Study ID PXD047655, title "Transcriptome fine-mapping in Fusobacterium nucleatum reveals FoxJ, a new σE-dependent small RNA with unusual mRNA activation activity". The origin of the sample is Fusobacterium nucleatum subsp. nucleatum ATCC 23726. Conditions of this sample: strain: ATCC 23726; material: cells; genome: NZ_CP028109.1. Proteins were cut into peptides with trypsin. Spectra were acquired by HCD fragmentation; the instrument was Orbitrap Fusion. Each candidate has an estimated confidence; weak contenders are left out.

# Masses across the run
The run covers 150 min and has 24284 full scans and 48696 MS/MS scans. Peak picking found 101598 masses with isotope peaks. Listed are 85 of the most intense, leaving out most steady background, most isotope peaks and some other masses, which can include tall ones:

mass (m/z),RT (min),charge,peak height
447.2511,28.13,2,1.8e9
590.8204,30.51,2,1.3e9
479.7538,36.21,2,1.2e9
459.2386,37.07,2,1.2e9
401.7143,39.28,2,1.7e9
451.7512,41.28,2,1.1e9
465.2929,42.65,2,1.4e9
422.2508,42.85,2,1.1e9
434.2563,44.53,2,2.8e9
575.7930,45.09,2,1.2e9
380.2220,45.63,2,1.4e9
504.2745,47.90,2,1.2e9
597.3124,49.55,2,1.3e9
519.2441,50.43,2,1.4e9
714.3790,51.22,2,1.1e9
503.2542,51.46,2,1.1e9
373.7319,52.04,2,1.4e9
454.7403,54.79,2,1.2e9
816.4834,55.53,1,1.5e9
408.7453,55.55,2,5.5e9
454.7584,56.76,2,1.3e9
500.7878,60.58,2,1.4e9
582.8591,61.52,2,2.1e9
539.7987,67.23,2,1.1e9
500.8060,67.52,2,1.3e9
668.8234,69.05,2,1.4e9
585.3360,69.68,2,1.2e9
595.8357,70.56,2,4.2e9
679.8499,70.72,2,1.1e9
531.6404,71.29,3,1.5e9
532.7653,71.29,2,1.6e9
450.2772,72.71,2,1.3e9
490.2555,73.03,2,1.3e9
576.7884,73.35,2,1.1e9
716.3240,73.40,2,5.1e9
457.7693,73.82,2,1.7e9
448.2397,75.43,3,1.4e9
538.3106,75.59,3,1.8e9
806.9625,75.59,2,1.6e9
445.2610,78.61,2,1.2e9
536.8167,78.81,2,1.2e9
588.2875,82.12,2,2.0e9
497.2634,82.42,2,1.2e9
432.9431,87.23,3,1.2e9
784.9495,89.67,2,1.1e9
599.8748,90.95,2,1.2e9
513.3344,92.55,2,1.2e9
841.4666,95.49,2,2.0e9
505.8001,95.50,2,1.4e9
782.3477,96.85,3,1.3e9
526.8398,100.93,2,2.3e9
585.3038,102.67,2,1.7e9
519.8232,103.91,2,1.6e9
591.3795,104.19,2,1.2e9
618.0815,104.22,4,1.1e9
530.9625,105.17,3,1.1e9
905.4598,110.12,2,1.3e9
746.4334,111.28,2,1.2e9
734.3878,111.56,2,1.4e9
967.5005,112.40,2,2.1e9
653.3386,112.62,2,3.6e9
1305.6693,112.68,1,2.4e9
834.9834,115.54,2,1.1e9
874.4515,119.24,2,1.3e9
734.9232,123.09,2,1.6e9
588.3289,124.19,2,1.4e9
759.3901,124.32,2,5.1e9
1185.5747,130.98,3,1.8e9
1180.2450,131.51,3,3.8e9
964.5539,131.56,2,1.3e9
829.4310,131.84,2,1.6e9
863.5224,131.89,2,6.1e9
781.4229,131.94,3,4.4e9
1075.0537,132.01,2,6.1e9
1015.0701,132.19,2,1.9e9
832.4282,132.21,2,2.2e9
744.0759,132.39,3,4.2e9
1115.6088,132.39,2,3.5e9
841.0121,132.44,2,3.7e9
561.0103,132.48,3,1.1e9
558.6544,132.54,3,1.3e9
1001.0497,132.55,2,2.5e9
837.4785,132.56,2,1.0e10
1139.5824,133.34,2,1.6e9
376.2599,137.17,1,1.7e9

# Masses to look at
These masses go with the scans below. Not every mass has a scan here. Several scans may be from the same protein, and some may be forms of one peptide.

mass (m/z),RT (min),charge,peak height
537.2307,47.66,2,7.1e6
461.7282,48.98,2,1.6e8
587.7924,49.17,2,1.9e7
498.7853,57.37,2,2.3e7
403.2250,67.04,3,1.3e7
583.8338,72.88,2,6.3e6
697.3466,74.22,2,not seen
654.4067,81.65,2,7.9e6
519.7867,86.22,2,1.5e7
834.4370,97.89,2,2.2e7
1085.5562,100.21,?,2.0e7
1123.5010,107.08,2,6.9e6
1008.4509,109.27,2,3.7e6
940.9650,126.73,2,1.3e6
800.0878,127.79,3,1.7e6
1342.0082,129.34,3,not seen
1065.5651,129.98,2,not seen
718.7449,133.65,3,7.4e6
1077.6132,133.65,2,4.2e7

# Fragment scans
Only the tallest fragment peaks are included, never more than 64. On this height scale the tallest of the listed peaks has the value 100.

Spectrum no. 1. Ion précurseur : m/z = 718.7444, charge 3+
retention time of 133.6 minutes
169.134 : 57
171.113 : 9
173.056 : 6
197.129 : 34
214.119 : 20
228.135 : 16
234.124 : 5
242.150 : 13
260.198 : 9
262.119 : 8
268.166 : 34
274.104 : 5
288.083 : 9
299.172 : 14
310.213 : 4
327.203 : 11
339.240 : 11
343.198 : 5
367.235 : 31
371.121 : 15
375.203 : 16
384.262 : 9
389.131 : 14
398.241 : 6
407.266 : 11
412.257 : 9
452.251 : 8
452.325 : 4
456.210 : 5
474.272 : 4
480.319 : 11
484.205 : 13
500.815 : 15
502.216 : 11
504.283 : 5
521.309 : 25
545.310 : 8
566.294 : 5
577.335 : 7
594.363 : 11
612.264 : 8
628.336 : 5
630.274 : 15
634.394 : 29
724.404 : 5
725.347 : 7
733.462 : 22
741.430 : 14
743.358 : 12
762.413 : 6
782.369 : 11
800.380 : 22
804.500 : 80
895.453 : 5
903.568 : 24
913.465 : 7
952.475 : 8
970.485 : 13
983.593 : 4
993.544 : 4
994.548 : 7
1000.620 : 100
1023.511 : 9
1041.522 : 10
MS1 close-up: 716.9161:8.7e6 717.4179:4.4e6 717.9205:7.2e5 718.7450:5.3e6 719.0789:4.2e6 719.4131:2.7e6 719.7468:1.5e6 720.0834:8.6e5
Match: DGDTLQLGIGAIPVAVLNFLK [99%]
From: 4-hydroxybutyrate coenzyme A transferase (cat, D5RAM8)
Fragment ions: 169.134 = PV-28 internal; 171.113 = LG internal; 173.056 = b2; 197.129 = PV internal; 228.135 = LN internal; 234.124 = NF-28 internal; 242.150 = LQ internal; 260.198 = y2; 262.119 = NF internal; 268.166 = PVA internal; 274.104 = GDT internal; 288.083 = b3; 299.172 = QLG internal; 310.213 = IPV internal; 327.203 = VLN internal; 343.198 = TLQ internal; 367.235 = y6^2; 371.121 = b4-18; 375.203 = LNF internal; 389.131 = b4; 398.241 = AVLN internal; 407.266 = y3; 412.257 = LQLG internal; 474.272 = VLNF internal; 480.319 = PVAVL internal; 484.205 = b5-18; 500.815 = y9^2; 502.216 = b5; 504.283 = y4-17; 521.309 = y4; 594.363 = PVAVLN internal; 612.264 = b6-18; 630.274 = b6; 634.394 = y5; 725.347 = b7-18; 733.462 = y6; 743.358 = b7; 782.369 = b8-18; 800.380 = b8; 804.500 = y7; 895.453 = b9-18; 903.568 = y8; 913.465 = b9; 952.475 = b10-18; 970.485 = b10; 983.593 = y9-17; 1000.620 = y9; 1023.511 = b11-18; 1041.522 = b11

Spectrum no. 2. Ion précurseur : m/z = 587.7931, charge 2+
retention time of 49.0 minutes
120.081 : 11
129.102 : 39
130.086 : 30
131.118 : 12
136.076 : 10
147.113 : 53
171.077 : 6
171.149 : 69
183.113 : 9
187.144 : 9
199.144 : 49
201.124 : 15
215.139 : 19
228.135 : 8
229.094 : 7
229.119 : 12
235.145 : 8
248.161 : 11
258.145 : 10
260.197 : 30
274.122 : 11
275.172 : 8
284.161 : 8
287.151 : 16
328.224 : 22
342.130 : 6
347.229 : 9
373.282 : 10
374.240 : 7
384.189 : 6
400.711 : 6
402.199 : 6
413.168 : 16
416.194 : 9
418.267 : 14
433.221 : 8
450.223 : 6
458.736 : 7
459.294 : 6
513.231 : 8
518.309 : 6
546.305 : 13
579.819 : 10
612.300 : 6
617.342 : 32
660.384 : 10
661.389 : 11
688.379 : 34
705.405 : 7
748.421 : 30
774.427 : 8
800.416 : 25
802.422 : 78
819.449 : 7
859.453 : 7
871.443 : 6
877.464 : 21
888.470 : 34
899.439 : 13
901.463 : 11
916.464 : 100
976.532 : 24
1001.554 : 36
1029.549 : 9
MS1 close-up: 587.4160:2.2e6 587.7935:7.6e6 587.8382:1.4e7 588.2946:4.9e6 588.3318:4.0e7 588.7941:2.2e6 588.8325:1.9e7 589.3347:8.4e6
Match: IC(cam)TPDEAIQK [90%]
From: 4-hydroxybutyrate coenzyme A transferase (cat, D5RAM8)
Fragment ions: 129.102 = y1-18; 130.086 = y1-17; 147.113 = y1; 258.145 = y2-17; 274.122 = b2; 275.172 = y2; 400.711 = y7^2; 459.294 = y4; 800.416 = y7; 901.463 = y8
Likely also present: FREIAANNLK (2+, m/z 588.33): 260.197 = y2; 374.240 = y3; 433.221 = b3; 546.305 = b4; 617.342 = b5; 688.379 = b6; 802.422 = b7; 916.464 = b8; 1029.549 = b9

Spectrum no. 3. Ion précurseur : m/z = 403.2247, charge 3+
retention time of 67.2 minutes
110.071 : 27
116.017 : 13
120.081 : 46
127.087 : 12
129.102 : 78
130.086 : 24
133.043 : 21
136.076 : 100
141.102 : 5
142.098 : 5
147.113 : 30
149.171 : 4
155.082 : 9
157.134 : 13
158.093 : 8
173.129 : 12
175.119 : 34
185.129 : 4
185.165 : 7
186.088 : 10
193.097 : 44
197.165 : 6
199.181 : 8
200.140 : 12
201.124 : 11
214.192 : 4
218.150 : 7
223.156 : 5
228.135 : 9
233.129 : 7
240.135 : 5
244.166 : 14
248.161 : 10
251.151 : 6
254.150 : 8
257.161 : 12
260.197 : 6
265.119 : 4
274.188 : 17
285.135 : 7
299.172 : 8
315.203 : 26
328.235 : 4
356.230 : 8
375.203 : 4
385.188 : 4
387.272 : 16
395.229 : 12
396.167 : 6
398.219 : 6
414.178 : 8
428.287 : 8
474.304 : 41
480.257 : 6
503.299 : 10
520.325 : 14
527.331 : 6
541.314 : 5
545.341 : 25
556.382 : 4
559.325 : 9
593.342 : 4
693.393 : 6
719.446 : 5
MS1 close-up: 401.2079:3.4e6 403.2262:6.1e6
Match: KIGGFC(cam)ASLVR [99%]
From: 4-hydroxybutyrate coenzyme A transferase (cat, D5RAM8)
Fragment ions: 120.081 = imm F; 133.043 = imm C(cam); 141.102 = b3-18^2; 158.093 = y1-17; 175.119 = y1; 214.192 = a2; 228.135 = IGG internal; 257.161 = y2-17; 274.188 = y2; 328.235 = a4; 356.230 = b4; 375.203 = IGGF internal; 387.272 = y3; 474.304 = y4; 503.299 = b5; 527.331 = y5-18; 545.341 = y5
Likely also present: LANIFTK (2+, m/z 403.74): 147.113 = y1; 185.129 = b2; 248.161 = y2; 299.172 = b3; 395.229 = y3; 559.325 = b5; 693.393 = y6

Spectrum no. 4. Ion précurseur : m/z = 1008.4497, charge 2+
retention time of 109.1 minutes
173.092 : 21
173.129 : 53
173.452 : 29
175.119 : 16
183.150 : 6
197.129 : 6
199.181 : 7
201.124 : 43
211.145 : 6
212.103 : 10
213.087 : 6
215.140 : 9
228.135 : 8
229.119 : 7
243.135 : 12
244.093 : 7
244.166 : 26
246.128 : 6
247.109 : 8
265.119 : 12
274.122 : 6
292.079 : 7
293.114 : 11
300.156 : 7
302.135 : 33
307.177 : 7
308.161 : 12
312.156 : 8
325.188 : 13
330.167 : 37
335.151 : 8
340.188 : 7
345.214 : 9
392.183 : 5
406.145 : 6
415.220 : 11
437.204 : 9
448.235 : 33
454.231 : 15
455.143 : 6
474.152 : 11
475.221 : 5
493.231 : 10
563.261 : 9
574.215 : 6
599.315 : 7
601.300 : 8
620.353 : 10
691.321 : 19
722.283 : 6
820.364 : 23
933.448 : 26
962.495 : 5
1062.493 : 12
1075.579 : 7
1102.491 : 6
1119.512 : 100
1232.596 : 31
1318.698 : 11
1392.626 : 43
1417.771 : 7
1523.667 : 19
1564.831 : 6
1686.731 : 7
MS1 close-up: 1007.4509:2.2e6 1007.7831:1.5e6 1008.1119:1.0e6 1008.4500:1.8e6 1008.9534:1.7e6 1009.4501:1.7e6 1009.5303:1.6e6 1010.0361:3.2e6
Match: TVEYMC(cam)IGEIEQDLC(cam)R [99%]
From: Polyprenyl synthetase (HMPREF0397_1654, D5REL9)
Fragment ions: 173.129 = a2; 175.119 = y1; 201.124 = b2; 215.140 = EI-28 internal; 229.119 = VE internal; 243.135 = EI internal; 244.093 = QD internal; 246.128 = C(cam)I-28 internal; 265.119 = EY-28 internal; 274.122 = C(cam)I internal; 292.079 = MC(cam) internal; 293.114 = EY internal; 300.156 = IGE internal; 312.156 = b3-18; 330.167 = b3; 335.151 = y2; 392.183 = VEY internal; 448.235 = y3; 455.143 = YMC(cam) internal; 475.221 = b4-18; 493.231 = b4; 563.261 = y4; 691.321 = y5; 820.364 = y6; 933.448 = y7; 1062.493 = y8; 1102.491 = y9-17; 1119.512 = y9; 1232.596 = y10; 1392.626 = y11; 1523.667 = y12; 1686.731 = y13

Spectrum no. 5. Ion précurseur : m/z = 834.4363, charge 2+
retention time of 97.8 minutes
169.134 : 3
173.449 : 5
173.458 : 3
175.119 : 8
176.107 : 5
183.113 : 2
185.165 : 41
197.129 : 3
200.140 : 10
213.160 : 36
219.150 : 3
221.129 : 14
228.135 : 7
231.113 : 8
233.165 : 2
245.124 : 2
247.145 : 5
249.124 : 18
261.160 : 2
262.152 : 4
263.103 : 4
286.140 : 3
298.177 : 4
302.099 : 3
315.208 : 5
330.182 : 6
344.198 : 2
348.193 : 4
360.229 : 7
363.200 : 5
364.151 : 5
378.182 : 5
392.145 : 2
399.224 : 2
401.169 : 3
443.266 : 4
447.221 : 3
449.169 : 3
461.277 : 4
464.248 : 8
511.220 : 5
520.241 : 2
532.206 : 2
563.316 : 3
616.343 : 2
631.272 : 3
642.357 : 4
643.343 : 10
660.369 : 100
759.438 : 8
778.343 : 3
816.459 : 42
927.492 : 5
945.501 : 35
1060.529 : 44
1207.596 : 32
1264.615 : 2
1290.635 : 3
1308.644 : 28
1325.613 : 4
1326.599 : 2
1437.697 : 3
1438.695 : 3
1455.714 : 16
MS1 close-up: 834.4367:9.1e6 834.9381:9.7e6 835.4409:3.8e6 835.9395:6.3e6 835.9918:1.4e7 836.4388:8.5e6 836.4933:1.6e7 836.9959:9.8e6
Match: IVFTFDEGVPVTTSR [99%]
From: 4-hydroxybutyrate coenzyme A transferase (cat, D5RAM8)
Fragment ions: 169.134 = VP-28 internal; 175.119 = y1; 185.165 = a2; 197.129 = VP internal; 213.160 = b2; 219.150 = VF-28 internal; 221.129 = FT-28 internal; 231.113 = FT-18 internal; 245.124 = y2-17; 247.145 = VF internal; 249.124 = FT internal; 262.152 = y2; 263.103 = FD internal; 286.140 = EGV internal; 298.177 = PVT internal; 302.099 = DEG internal; 330.182 = VFT-18 internal; 348.193 = VFT internal; 360.229 = b3; 363.200 = y3; 364.151 = TFD internal; 392.145 = FDE internal; 399.224 = PVTT internal; 401.169 = DEGV internal; 443.266 = b4-18; 447.221 = y4-17; 449.169 = FDEG internal; 461.277 = b4; 464.248 = y4; 511.220 = FTFD internal; 563.316 = y5; 642.357 = y6-18; 643.343 = y6-17; 660.369 = y6; 759.438 = y7; 816.459 = y8; 927.492 = y9-18; 945.501 = y9; 1060.529 = y10; 1207.596 = y11; 1290.635 = y12-18; 1308.644 = y12; 1437.697 = y13-18; 1438.695 = y13-17; 1455.714 = y13

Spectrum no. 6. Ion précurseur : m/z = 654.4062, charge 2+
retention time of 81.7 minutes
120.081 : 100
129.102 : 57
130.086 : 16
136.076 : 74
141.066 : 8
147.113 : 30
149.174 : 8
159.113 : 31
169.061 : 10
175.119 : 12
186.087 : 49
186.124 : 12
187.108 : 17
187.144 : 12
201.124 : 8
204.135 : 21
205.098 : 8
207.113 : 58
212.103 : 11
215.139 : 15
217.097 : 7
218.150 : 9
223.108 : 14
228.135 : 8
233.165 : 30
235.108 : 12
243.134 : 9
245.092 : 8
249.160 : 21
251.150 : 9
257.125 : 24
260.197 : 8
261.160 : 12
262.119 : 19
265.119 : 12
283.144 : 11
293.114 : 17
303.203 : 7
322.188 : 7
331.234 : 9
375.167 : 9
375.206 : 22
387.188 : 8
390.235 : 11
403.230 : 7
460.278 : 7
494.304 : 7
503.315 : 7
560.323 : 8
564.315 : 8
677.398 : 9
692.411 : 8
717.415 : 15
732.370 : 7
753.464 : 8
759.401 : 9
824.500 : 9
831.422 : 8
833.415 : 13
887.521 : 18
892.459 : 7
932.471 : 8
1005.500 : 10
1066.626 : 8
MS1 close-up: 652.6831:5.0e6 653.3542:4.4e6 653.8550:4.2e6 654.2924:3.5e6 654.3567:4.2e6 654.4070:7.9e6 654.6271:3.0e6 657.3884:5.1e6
Match: KLEIAHLLSVGK [90%]
From: 4-hydroxybutyrate coenzyme A transferase (cat, D5RAM8)
Fragment ions: 129.102 = y1-18; 130.086 = y1-17; 147.113 = y1; 186.124 = y2-18; 187.108 = y2-17; 204.135 = y2; 303.203 = y3; 390.235 = y4; 494.304 = b9-18^2; 503.315 = y5; 692.411 = b6; 753.464 = y7; 824.500 = y8; 1066.626 = y10

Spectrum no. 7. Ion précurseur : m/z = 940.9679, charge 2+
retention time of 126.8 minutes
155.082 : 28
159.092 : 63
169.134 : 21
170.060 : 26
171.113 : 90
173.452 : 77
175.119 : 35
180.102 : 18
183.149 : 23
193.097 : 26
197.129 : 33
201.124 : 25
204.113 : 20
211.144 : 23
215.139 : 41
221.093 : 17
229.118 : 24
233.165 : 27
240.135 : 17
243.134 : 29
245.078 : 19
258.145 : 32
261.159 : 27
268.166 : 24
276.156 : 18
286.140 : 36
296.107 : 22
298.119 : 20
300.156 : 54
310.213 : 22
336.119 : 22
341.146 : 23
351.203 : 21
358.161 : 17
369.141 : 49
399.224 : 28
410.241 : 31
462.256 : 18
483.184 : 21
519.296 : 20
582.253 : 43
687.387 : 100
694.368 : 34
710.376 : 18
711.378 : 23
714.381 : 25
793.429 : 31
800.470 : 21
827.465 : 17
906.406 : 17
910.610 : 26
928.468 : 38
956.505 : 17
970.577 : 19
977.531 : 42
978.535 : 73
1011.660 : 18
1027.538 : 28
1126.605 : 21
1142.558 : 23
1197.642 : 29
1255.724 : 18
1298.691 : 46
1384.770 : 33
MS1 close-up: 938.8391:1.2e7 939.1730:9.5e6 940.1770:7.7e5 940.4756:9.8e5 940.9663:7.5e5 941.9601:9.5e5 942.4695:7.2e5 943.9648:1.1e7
Match: WQDMSFDGLLPALQMK via the M+1 peak [60%]; else anything else [40%]
From: Arginine ABC transporter, periplasmic arginine-binding protein ArtP (artP, D5RD35), if the peptide is right
Fragment ions: 159.092 = imm W; 298.119 = b2-17; 519.296 = y4; 687.387 = y6; 800.470 = y7; 970.577 = y9

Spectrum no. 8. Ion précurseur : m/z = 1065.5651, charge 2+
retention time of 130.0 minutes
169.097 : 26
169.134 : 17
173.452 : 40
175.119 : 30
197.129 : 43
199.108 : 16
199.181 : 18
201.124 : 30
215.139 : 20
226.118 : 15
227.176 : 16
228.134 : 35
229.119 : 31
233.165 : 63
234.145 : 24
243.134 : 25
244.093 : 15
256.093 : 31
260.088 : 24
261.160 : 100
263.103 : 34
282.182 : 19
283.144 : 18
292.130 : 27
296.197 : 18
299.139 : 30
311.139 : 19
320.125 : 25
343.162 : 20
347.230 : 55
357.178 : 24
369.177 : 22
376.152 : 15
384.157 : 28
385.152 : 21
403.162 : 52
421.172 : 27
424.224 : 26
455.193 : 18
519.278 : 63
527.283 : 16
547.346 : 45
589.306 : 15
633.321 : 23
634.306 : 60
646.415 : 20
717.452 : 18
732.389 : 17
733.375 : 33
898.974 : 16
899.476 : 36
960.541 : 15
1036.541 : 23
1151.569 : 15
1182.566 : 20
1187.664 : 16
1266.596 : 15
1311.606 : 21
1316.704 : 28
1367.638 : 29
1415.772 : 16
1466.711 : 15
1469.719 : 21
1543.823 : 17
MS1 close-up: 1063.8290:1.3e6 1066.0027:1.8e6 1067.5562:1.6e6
Match: IFYYGAVENLNEAVSILSK [99%]
From: Polyprenyl synthetase (HMPREF0397_1654, D5REL9)
Fragment ions: 228.134 = GAV internal; 233.165 = a2; 234.145 = y2; 261.160 = b2; 292.130 = YGA internal; 343.162 = VEN internal; 347.230 = y3; 357.178 = ENL internal; 384.157 = YYG internal; 424.224 = b3; 455.193 = YYGA internal; 547.346 = y5; 646.415 = y6; 717.452 = y7; 960.541 = y9; 1187.664 = y11; 1316.704 = y12; 1415.772 = y13; 1466.711 = b13-18; 1543.823 = y15

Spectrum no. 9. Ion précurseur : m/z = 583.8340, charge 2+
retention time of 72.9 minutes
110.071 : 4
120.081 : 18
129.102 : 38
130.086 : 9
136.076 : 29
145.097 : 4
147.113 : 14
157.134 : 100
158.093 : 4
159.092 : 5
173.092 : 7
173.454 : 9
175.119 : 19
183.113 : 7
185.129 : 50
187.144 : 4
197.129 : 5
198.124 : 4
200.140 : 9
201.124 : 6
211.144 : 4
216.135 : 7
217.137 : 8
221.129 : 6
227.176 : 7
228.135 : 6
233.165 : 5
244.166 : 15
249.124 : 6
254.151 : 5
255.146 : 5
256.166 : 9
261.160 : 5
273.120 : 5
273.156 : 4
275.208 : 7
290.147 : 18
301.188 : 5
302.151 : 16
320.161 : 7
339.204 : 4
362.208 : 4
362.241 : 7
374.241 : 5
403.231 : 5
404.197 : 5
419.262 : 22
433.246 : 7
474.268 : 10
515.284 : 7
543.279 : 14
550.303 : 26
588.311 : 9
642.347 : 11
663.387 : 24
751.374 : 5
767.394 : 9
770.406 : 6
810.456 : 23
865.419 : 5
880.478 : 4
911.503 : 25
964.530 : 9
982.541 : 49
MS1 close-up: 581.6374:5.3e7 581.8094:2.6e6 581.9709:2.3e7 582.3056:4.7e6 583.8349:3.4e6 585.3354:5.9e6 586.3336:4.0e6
Match: AIATFLMGSKK [99%]
From: 4-hydroxybutyrate coenzyme A transferase (cat, D5RAM8)
Fragment ions: 120.081 = imm F; 129.102 = y1-18; 130.086 = y1-17; 145.097 = AT-28 internal; 147.113 = y1; 157.134 = a2; 173.092 = AT internal; 185.129 = b2; 198.124 = SK-18 internal; 216.135 = SK internal; 221.129 = TF-28 internal; 233.165 = FL-28 internal; 249.124 = TF internal; 255.146 = GSK-18 internal; 256.166 = b3; 261.160 = FL internal; 273.156 = GSK internal; 275.208 = y2; 302.151 = ATF-18 internal; 320.161 = ATF internal; 339.204 = b4-18; 362.208 = TFL internal; 362.241 = y3; 404.197 = MGSK internal; 419.262 = y4; 433.246 = IATF internal; 550.303 = y5; 663.387 = y6; 810.456 = y7; 911.503 = y8; 964.530 = y9-18; 982.541 = y9

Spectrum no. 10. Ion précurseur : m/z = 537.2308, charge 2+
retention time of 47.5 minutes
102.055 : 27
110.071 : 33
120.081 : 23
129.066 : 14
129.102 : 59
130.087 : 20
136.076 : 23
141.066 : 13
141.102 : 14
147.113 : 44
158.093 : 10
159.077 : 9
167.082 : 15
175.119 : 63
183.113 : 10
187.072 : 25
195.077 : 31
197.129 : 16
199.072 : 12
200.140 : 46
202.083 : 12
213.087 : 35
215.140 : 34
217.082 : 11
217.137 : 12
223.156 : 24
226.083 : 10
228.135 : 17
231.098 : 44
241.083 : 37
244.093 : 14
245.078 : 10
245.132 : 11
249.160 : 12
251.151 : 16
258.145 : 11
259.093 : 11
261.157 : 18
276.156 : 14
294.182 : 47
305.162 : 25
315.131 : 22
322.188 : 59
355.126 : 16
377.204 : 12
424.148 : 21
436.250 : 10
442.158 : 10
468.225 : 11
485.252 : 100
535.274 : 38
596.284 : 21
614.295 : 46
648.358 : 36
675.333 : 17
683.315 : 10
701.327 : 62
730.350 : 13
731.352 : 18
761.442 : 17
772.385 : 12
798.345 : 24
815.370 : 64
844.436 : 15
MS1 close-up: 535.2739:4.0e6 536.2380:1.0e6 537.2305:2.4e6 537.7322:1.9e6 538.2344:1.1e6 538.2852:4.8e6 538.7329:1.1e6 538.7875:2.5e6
Match: EENSEYFR [99%]
From: 4-hydroxybutyrate coenzyme A transferase (cat, D5RAM8)
Fragment ions: 102.055 = a1; 120.081 = imm F; 136.076 = imm Y; 158.093 = y1-17; 175.119 = y1; 199.072 = SE-18 internal; 202.083 = NS internal; 217.082 = SE internal; 226.083 = EN-18 internal; 231.098 = a2; 241.083 = b2-18; 244.093 = EN internal; 259.093 = b2; 305.162 = y2-17; 322.188 = y2; 355.126 = b3-18; 442.158 = b4-18; 468.225 = y3-17; 485.252 = y3; 596.284 = y4-18; 614.295 = y4; 683.315 = y5-18; 701.327 = y5; 798.345 = y6-17; 815.370 = y6

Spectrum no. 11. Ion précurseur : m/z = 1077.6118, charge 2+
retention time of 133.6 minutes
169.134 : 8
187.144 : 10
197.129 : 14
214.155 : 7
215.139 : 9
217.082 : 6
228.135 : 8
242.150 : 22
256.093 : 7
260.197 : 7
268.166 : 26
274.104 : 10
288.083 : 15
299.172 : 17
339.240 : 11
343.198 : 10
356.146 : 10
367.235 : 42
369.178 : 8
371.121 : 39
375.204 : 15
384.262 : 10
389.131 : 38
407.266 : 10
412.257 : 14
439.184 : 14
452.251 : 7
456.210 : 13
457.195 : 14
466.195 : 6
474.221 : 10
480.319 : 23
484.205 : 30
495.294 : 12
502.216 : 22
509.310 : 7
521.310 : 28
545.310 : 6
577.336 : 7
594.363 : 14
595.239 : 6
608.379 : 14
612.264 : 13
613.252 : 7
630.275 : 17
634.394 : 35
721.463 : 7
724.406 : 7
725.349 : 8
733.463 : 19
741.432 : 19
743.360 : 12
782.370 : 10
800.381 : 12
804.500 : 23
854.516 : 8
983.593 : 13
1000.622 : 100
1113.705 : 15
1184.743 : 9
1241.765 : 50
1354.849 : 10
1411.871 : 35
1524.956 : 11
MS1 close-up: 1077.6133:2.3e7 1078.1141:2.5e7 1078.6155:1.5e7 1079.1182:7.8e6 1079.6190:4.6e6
The same neutral mass as scan 1, in a different charge state and at about the same time. Shared peaks include scan 1's b8, y2, y3, y4, y5, y6, y7 and y9.
Match: DGDTLQLGIGAIPVAVLNFLK [99%]
From: 4-hydroxybutyrate coenzyme A transferase (cat, D5RAM8)
Fragment ions: 169.134 = PV-28 internal; 187.144 = TL-28 internal; 197.129 = PV internal; 214.155 = LQ-28 internal; 215.139 = TL internal; 217.082 = DT internal; 228.135 = LN internal; 242.150 = LQ internal; 256.093 = GDT-18 internal; 260.197 = y2; 268.166 = PVA internal; 274.104 = GDT internal; 288.083 = b3; 299.172 = QLG internal; 343.198 = TLQ internal; 367.235 = PVAV internal; 371.121 = b4-18; 375.204 = LNF internal; 389.131 = b4; 407.266 = y3; 412.257 = LQLG internal; 474.221 = a5; 480.319 = PVAVL internal; 484.205 = b5-18; 502.216 = b5; 521.310 = y4; 594.363 = PVAVLN internal; 612.264 = b6-18; 613.252 = b6-17; 630.275 = b6; 634.394 = y5; 725.349 = b7-18; 733.463 = y6; 743.360 = b7; 782.370 = b8-18; 800.381 = b8; 804.500 = y7; 983.593 = y9-17; 1000.622 = y9; 1113.705 = y10; 1184.743 = y11; 1241.765 = y12; 1354.849 = y13; 1411.871 = y14; 1524.956 = y15

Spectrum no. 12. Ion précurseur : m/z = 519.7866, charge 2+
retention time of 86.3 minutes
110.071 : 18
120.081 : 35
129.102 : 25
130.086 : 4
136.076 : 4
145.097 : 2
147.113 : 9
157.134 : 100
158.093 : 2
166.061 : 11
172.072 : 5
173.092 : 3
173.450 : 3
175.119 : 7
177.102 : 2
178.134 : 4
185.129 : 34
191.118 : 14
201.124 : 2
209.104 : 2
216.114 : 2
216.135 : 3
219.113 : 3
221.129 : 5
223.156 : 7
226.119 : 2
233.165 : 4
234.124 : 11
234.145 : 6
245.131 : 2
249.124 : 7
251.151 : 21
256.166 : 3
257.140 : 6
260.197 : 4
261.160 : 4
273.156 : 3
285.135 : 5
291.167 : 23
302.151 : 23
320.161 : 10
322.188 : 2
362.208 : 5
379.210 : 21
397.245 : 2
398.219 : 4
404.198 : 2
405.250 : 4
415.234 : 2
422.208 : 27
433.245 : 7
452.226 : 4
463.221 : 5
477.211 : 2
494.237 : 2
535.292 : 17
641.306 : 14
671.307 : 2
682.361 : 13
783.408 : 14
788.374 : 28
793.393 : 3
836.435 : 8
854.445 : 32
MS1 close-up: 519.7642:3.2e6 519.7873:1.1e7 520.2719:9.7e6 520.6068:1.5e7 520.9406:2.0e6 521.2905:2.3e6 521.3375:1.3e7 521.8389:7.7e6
Relative to scan 9, this peptide measures about 128.09 Da lighter. Recurring here: scan 9's b2, b3 and y1. Moved by the same mass: scan 9's y3 to 234.145 (y2 here), y4 to 291.167 (y3 here), y5 to 422.208 (y4 here), y6 to 535.292 (y5 here), y7 to 682.361 (y6 here).
Match: AIATFLMGSK [99%]
From: 4-hydroxybutyrate coenzyme A transferase (cat, D5RAM8)
Fragment ions: 120.081 = imm F; 129.102 = y1-18; 130.086 = y1-17; 145.097 = AT-28 internal; 147.113 = y1; 157.134 = a2; 173.092 = AT internal; 185.129 = b2; 216.135 = y2-18; 221.129 = TF-28 internal; 233.165 = FL-28 internal; 234.145 = y2; 245.131 = LM internal; 249.124 = TF internal; 256.166 = b3; 261.160 = FL internal; 273.156 = y3-18; 291.167 = y3; 302.151 = ATF-18 internal; 320.161 = ATF internal; 362.208 = TFL internal; 404.198 = y4-18; 422.208 = y4; 433.245 = IATF internal; 535.292 = y5; 682.361 = y6; 783.408 = y7; 836.435 = y8-18; 854.445 = y8

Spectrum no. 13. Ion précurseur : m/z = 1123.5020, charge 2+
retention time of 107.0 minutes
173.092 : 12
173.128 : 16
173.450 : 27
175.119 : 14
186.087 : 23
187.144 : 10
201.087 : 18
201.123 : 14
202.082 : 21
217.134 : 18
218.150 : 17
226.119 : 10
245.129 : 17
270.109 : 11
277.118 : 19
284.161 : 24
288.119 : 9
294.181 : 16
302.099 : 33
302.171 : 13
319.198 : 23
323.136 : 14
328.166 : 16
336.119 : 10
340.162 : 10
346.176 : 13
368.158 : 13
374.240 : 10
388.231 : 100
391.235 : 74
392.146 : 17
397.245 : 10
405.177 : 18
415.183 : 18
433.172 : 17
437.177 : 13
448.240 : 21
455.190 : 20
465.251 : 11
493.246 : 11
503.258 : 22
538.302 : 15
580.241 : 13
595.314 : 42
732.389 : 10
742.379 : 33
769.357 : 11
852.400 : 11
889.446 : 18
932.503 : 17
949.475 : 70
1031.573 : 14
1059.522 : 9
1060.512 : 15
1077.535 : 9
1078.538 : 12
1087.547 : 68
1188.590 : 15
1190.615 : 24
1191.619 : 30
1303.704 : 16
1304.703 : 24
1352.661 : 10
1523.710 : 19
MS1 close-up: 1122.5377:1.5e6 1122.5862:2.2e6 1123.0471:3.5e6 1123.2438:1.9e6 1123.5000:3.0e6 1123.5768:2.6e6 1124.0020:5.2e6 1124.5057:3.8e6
Match: EAANSSYGDYTPTFFFETAK [99%]
From: 4-hydroxybutyrate coenzyme A transferase (cat, D5RAM8)
Fragment ions: 173.092 = a2; 201.087 = b2; 201.123 = y2-17; 218.150 = y2; 302.171 = y3-17; 319.198 = y3; 328.166 = PTF-18 internal; 336.119 = YGD internal; 346.176 = PTF internal; 368.158 = b4-18; 448.240 = y4; 455.190 = b5-18; 493.246 = PTFF internal; 595.314 = y5; 742.379 = y6; 769.357 = PTFFFE internal; 889.446 = y7; 1087.547 = y9; 1188.590 = y10; 1523.710 = y13
Likely also present: ETGYFEDVILQPVSYDGGVR (2+, m/z 1122.55): 175.119 = y1; 288.119 = b3; 388.231 = y4; 503.258 = y5; 949.475 = y9; 1077.535 = y10; 1190.615 = y11; 1303.704 = y12

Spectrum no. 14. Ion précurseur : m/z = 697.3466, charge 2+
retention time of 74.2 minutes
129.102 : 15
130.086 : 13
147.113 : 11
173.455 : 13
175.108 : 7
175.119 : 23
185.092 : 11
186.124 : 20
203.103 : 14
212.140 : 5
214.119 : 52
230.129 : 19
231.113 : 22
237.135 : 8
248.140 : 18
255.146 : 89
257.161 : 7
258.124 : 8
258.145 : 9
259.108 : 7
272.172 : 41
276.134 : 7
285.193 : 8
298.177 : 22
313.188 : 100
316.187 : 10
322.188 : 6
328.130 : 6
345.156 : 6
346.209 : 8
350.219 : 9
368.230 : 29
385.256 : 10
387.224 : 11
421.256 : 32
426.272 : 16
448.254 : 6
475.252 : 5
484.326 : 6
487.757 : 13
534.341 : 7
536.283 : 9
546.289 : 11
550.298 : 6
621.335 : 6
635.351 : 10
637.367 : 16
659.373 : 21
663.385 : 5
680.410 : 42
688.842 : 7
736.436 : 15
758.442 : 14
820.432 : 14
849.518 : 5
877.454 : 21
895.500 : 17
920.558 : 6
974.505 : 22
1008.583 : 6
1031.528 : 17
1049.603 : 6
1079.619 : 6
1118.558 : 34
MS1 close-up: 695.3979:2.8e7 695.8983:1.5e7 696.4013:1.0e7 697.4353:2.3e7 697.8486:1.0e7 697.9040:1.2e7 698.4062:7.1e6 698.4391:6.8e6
Match: QFSGPGGQVDFVR [99%]
From: 4-hydroxybutyrate coenzyme A transferase (cat, D5RAM8)
Fragment ions: 175.119 = y1; 248.140 = a2; 257.161 = y2-17; 258.124 = b2-18; 259.108 = b2-17; 276.134 = b2; 345.156 = b3-18; 421.256 = y3; 487.757 = y9^2; 536.283 = y4; 635.351 = y5; 820.432 = y7; 877.454 = y8; 974.505 = y9; 1031.528 = y10; 1118.558 = y11
Likely also present: TTLALHVIAEAQK (2+, m/z 697.90): 147.113 = y1; 203.103 = b2; 316.187 = b3; 346.209 = y3; 387.224 = b4; 475.252 = y4; 546.289 = y5; 637.367 = b6; 659.373 = y6; 736.436 = b7; 758.442 = y7; 849.518 = b8; 895.500 = y8; 920.558 = b9; 1008.583 = y9; 1049.603 = b10; 1079.619 = y10

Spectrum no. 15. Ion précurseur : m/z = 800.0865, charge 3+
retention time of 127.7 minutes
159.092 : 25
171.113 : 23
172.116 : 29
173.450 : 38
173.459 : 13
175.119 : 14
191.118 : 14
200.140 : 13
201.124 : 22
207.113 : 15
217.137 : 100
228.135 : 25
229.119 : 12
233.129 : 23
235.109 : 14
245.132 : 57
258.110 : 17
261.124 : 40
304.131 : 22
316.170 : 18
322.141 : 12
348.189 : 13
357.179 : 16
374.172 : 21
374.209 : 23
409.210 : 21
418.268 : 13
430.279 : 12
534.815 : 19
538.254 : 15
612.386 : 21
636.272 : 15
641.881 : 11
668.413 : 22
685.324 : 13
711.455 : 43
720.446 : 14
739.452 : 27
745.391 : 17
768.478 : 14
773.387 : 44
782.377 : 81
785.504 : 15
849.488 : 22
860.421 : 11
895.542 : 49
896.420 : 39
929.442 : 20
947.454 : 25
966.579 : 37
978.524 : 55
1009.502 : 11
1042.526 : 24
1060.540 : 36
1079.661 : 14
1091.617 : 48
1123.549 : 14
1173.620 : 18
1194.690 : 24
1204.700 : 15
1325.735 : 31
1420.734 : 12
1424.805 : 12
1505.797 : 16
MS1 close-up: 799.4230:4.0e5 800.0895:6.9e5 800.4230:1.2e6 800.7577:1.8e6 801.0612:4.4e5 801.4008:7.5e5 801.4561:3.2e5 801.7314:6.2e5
Match: AVSFSIPYIFFEGGHSVIVNSK [60%]; else anything else [40%]
From: Arginine ABC transporter, periplasmic arginine-binding protein ArtP (artP, D5RD35), if the peptide is right
Fragment ions: 171.113 = b2; 348.189 = y3; 978.524 = b9; 1420.734 = y13

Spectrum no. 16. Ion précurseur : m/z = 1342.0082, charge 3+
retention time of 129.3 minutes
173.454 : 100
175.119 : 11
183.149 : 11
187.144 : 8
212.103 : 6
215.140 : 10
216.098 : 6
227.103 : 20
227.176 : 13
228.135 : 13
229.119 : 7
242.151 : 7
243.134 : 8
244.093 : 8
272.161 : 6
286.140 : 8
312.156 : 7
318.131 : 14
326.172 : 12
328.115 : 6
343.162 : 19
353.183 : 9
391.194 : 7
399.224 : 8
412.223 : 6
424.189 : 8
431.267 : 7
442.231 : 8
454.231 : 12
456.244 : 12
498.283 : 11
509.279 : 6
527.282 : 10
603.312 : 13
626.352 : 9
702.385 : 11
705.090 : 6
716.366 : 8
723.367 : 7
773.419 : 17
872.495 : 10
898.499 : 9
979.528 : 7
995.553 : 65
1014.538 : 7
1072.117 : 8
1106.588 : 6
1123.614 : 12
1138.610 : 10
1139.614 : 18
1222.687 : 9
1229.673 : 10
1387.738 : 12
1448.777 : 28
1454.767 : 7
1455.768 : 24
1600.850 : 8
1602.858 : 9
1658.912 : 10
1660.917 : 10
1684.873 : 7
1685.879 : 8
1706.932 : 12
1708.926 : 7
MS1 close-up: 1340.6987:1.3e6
Match: TLGNC(cam)FVHIDNIDYIIEEDTPIPEVQPPVVGEIER via the M+3 peak [85%]; else anything else [15%]
From: 4-hydroxybutyrate coenzyme A transferase (cat, D5RAM8)
Fragment ions: 175.119 = y1; 187.144 = a2; 215.140 = b2; 272.161 = b3; 286.140 = VGE internal; 326.172 = PEV internal; 343.162 = IDN internal; 399.224 = VGEI internal; 454.231 = PEVQ internal; 456.244 = IDNI internal; 498.283 = y9^2; 603.312 = y5; 702.385 = y6; 898.499 = y8; 995.553 = y9; 1106.588 = y10-17; 1123.614 = y10; 1222.687 = y11; 1448.777 = y13; 1658.912 = y15

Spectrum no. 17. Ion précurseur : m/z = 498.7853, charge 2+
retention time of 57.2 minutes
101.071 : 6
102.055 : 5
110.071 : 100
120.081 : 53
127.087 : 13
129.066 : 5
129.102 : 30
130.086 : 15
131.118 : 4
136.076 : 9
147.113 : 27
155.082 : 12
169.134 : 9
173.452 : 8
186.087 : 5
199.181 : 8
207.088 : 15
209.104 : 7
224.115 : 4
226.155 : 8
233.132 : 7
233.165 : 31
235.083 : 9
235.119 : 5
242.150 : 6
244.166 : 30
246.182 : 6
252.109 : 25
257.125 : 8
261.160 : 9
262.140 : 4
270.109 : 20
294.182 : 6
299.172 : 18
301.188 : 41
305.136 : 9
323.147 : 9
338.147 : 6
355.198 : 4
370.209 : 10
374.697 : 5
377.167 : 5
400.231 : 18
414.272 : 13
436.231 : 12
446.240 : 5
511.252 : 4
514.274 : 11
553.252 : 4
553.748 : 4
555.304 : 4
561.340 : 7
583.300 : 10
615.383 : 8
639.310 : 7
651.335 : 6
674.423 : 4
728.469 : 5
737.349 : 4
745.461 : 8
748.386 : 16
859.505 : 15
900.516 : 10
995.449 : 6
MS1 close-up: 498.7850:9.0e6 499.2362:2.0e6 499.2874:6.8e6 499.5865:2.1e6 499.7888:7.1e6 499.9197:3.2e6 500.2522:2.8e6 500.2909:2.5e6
Match: HNALFIGPK [99%]
From: 4-hydroxybutyrate coenzyme A transferase (cat, D5RAM8)
Fragment ions: 110.071 = imm H; 120.081 = imm F; 127.087 = GP-28 internal; 129.102 = y1-18; 130.086 = y1-17; 147.113 = y1; 155.082 = GP internal; 186.087 = NA internal; 224.115 = a2; 226.155 = y2-18; 233.165 = LF-28 internal; 235.083 = b2-17; 244.166 = y2; 252.109 = b2; 261.160 = LF internal; 299.172 = NAL internal; 301.188 = y3; 305.136 = b3-18; 323.147 = b3; 414.272 = y4; 436.231 = b4; 446.240 = NALF internal; 555.304 = a5; 561.340 = y5; 583.300 = b5; 674.423 = y6; 745.461 = y7; 859.505 = y8

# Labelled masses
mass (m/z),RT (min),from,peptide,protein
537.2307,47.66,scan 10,EENSEYFR,cat
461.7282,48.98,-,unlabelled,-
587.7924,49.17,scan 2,IC(cam)TPDEAIQK,cat
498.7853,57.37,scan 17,HNALFIGPK,cat
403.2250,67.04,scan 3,KIGGFC(cam)ASLVR,cat
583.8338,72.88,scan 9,AIATFLMGSKK,cat
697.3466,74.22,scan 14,QFSGPGGQVDFVR,cat
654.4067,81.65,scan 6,KLEIAHLLSVGK,cat
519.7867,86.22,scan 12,AIATFLMGSK,cat
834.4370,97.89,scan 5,IVFTFDEGVPVTTSR,cat
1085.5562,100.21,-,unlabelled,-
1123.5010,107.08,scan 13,EAANSSYGDYTPTFFFETAK,cat
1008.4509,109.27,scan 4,TVEYMC(cam)IGEIEQDLC(cam)R,Polyprenyl synthetase (D5REL9)
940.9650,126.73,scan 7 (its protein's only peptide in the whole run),WQDMSFDGLLPALQMK via the M+1 peak (uncertain),"artP, if the peptide is right (rests on one peptide)"
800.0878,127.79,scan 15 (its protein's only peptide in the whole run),AVSFSIPYIFFEGGHSVIVNSK (uncertain),"artP, if the peptide is right (rests on one peptide)"
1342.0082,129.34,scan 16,TLGNC(cam)FVHIDNIDYIIEEDTPIPEVQPPVVGEIER via the M+3 peak,cat
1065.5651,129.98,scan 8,IFYYGAVENLNEAVSILSK,Polyprenyl synthetase (D5REL9)
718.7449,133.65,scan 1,DGDTLQLGIGAIPVAVLNFLK,cat
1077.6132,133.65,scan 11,DGDTLQLGIGAIPVAVLNFLK,cat

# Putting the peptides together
- Scans 1, 2, 3, 5, 6, 9, 10, 11, 12, 13, 14, 16 and 17: 12 peptides of 4-hydroxybutyrate coenzyme A transferase (cat, D5RAM8). These scans cover residues 12-21, 53-64, 70-86, 89-108, 164-230, 267-277, 332-344 and 370-384 of its 434 residues.
- Scans 4 and 8: 2 peptides of Polyprenyl synthetase (HMPREF0397_1654, D5REL9). These scans cover residues 120-154 of its 326 residues.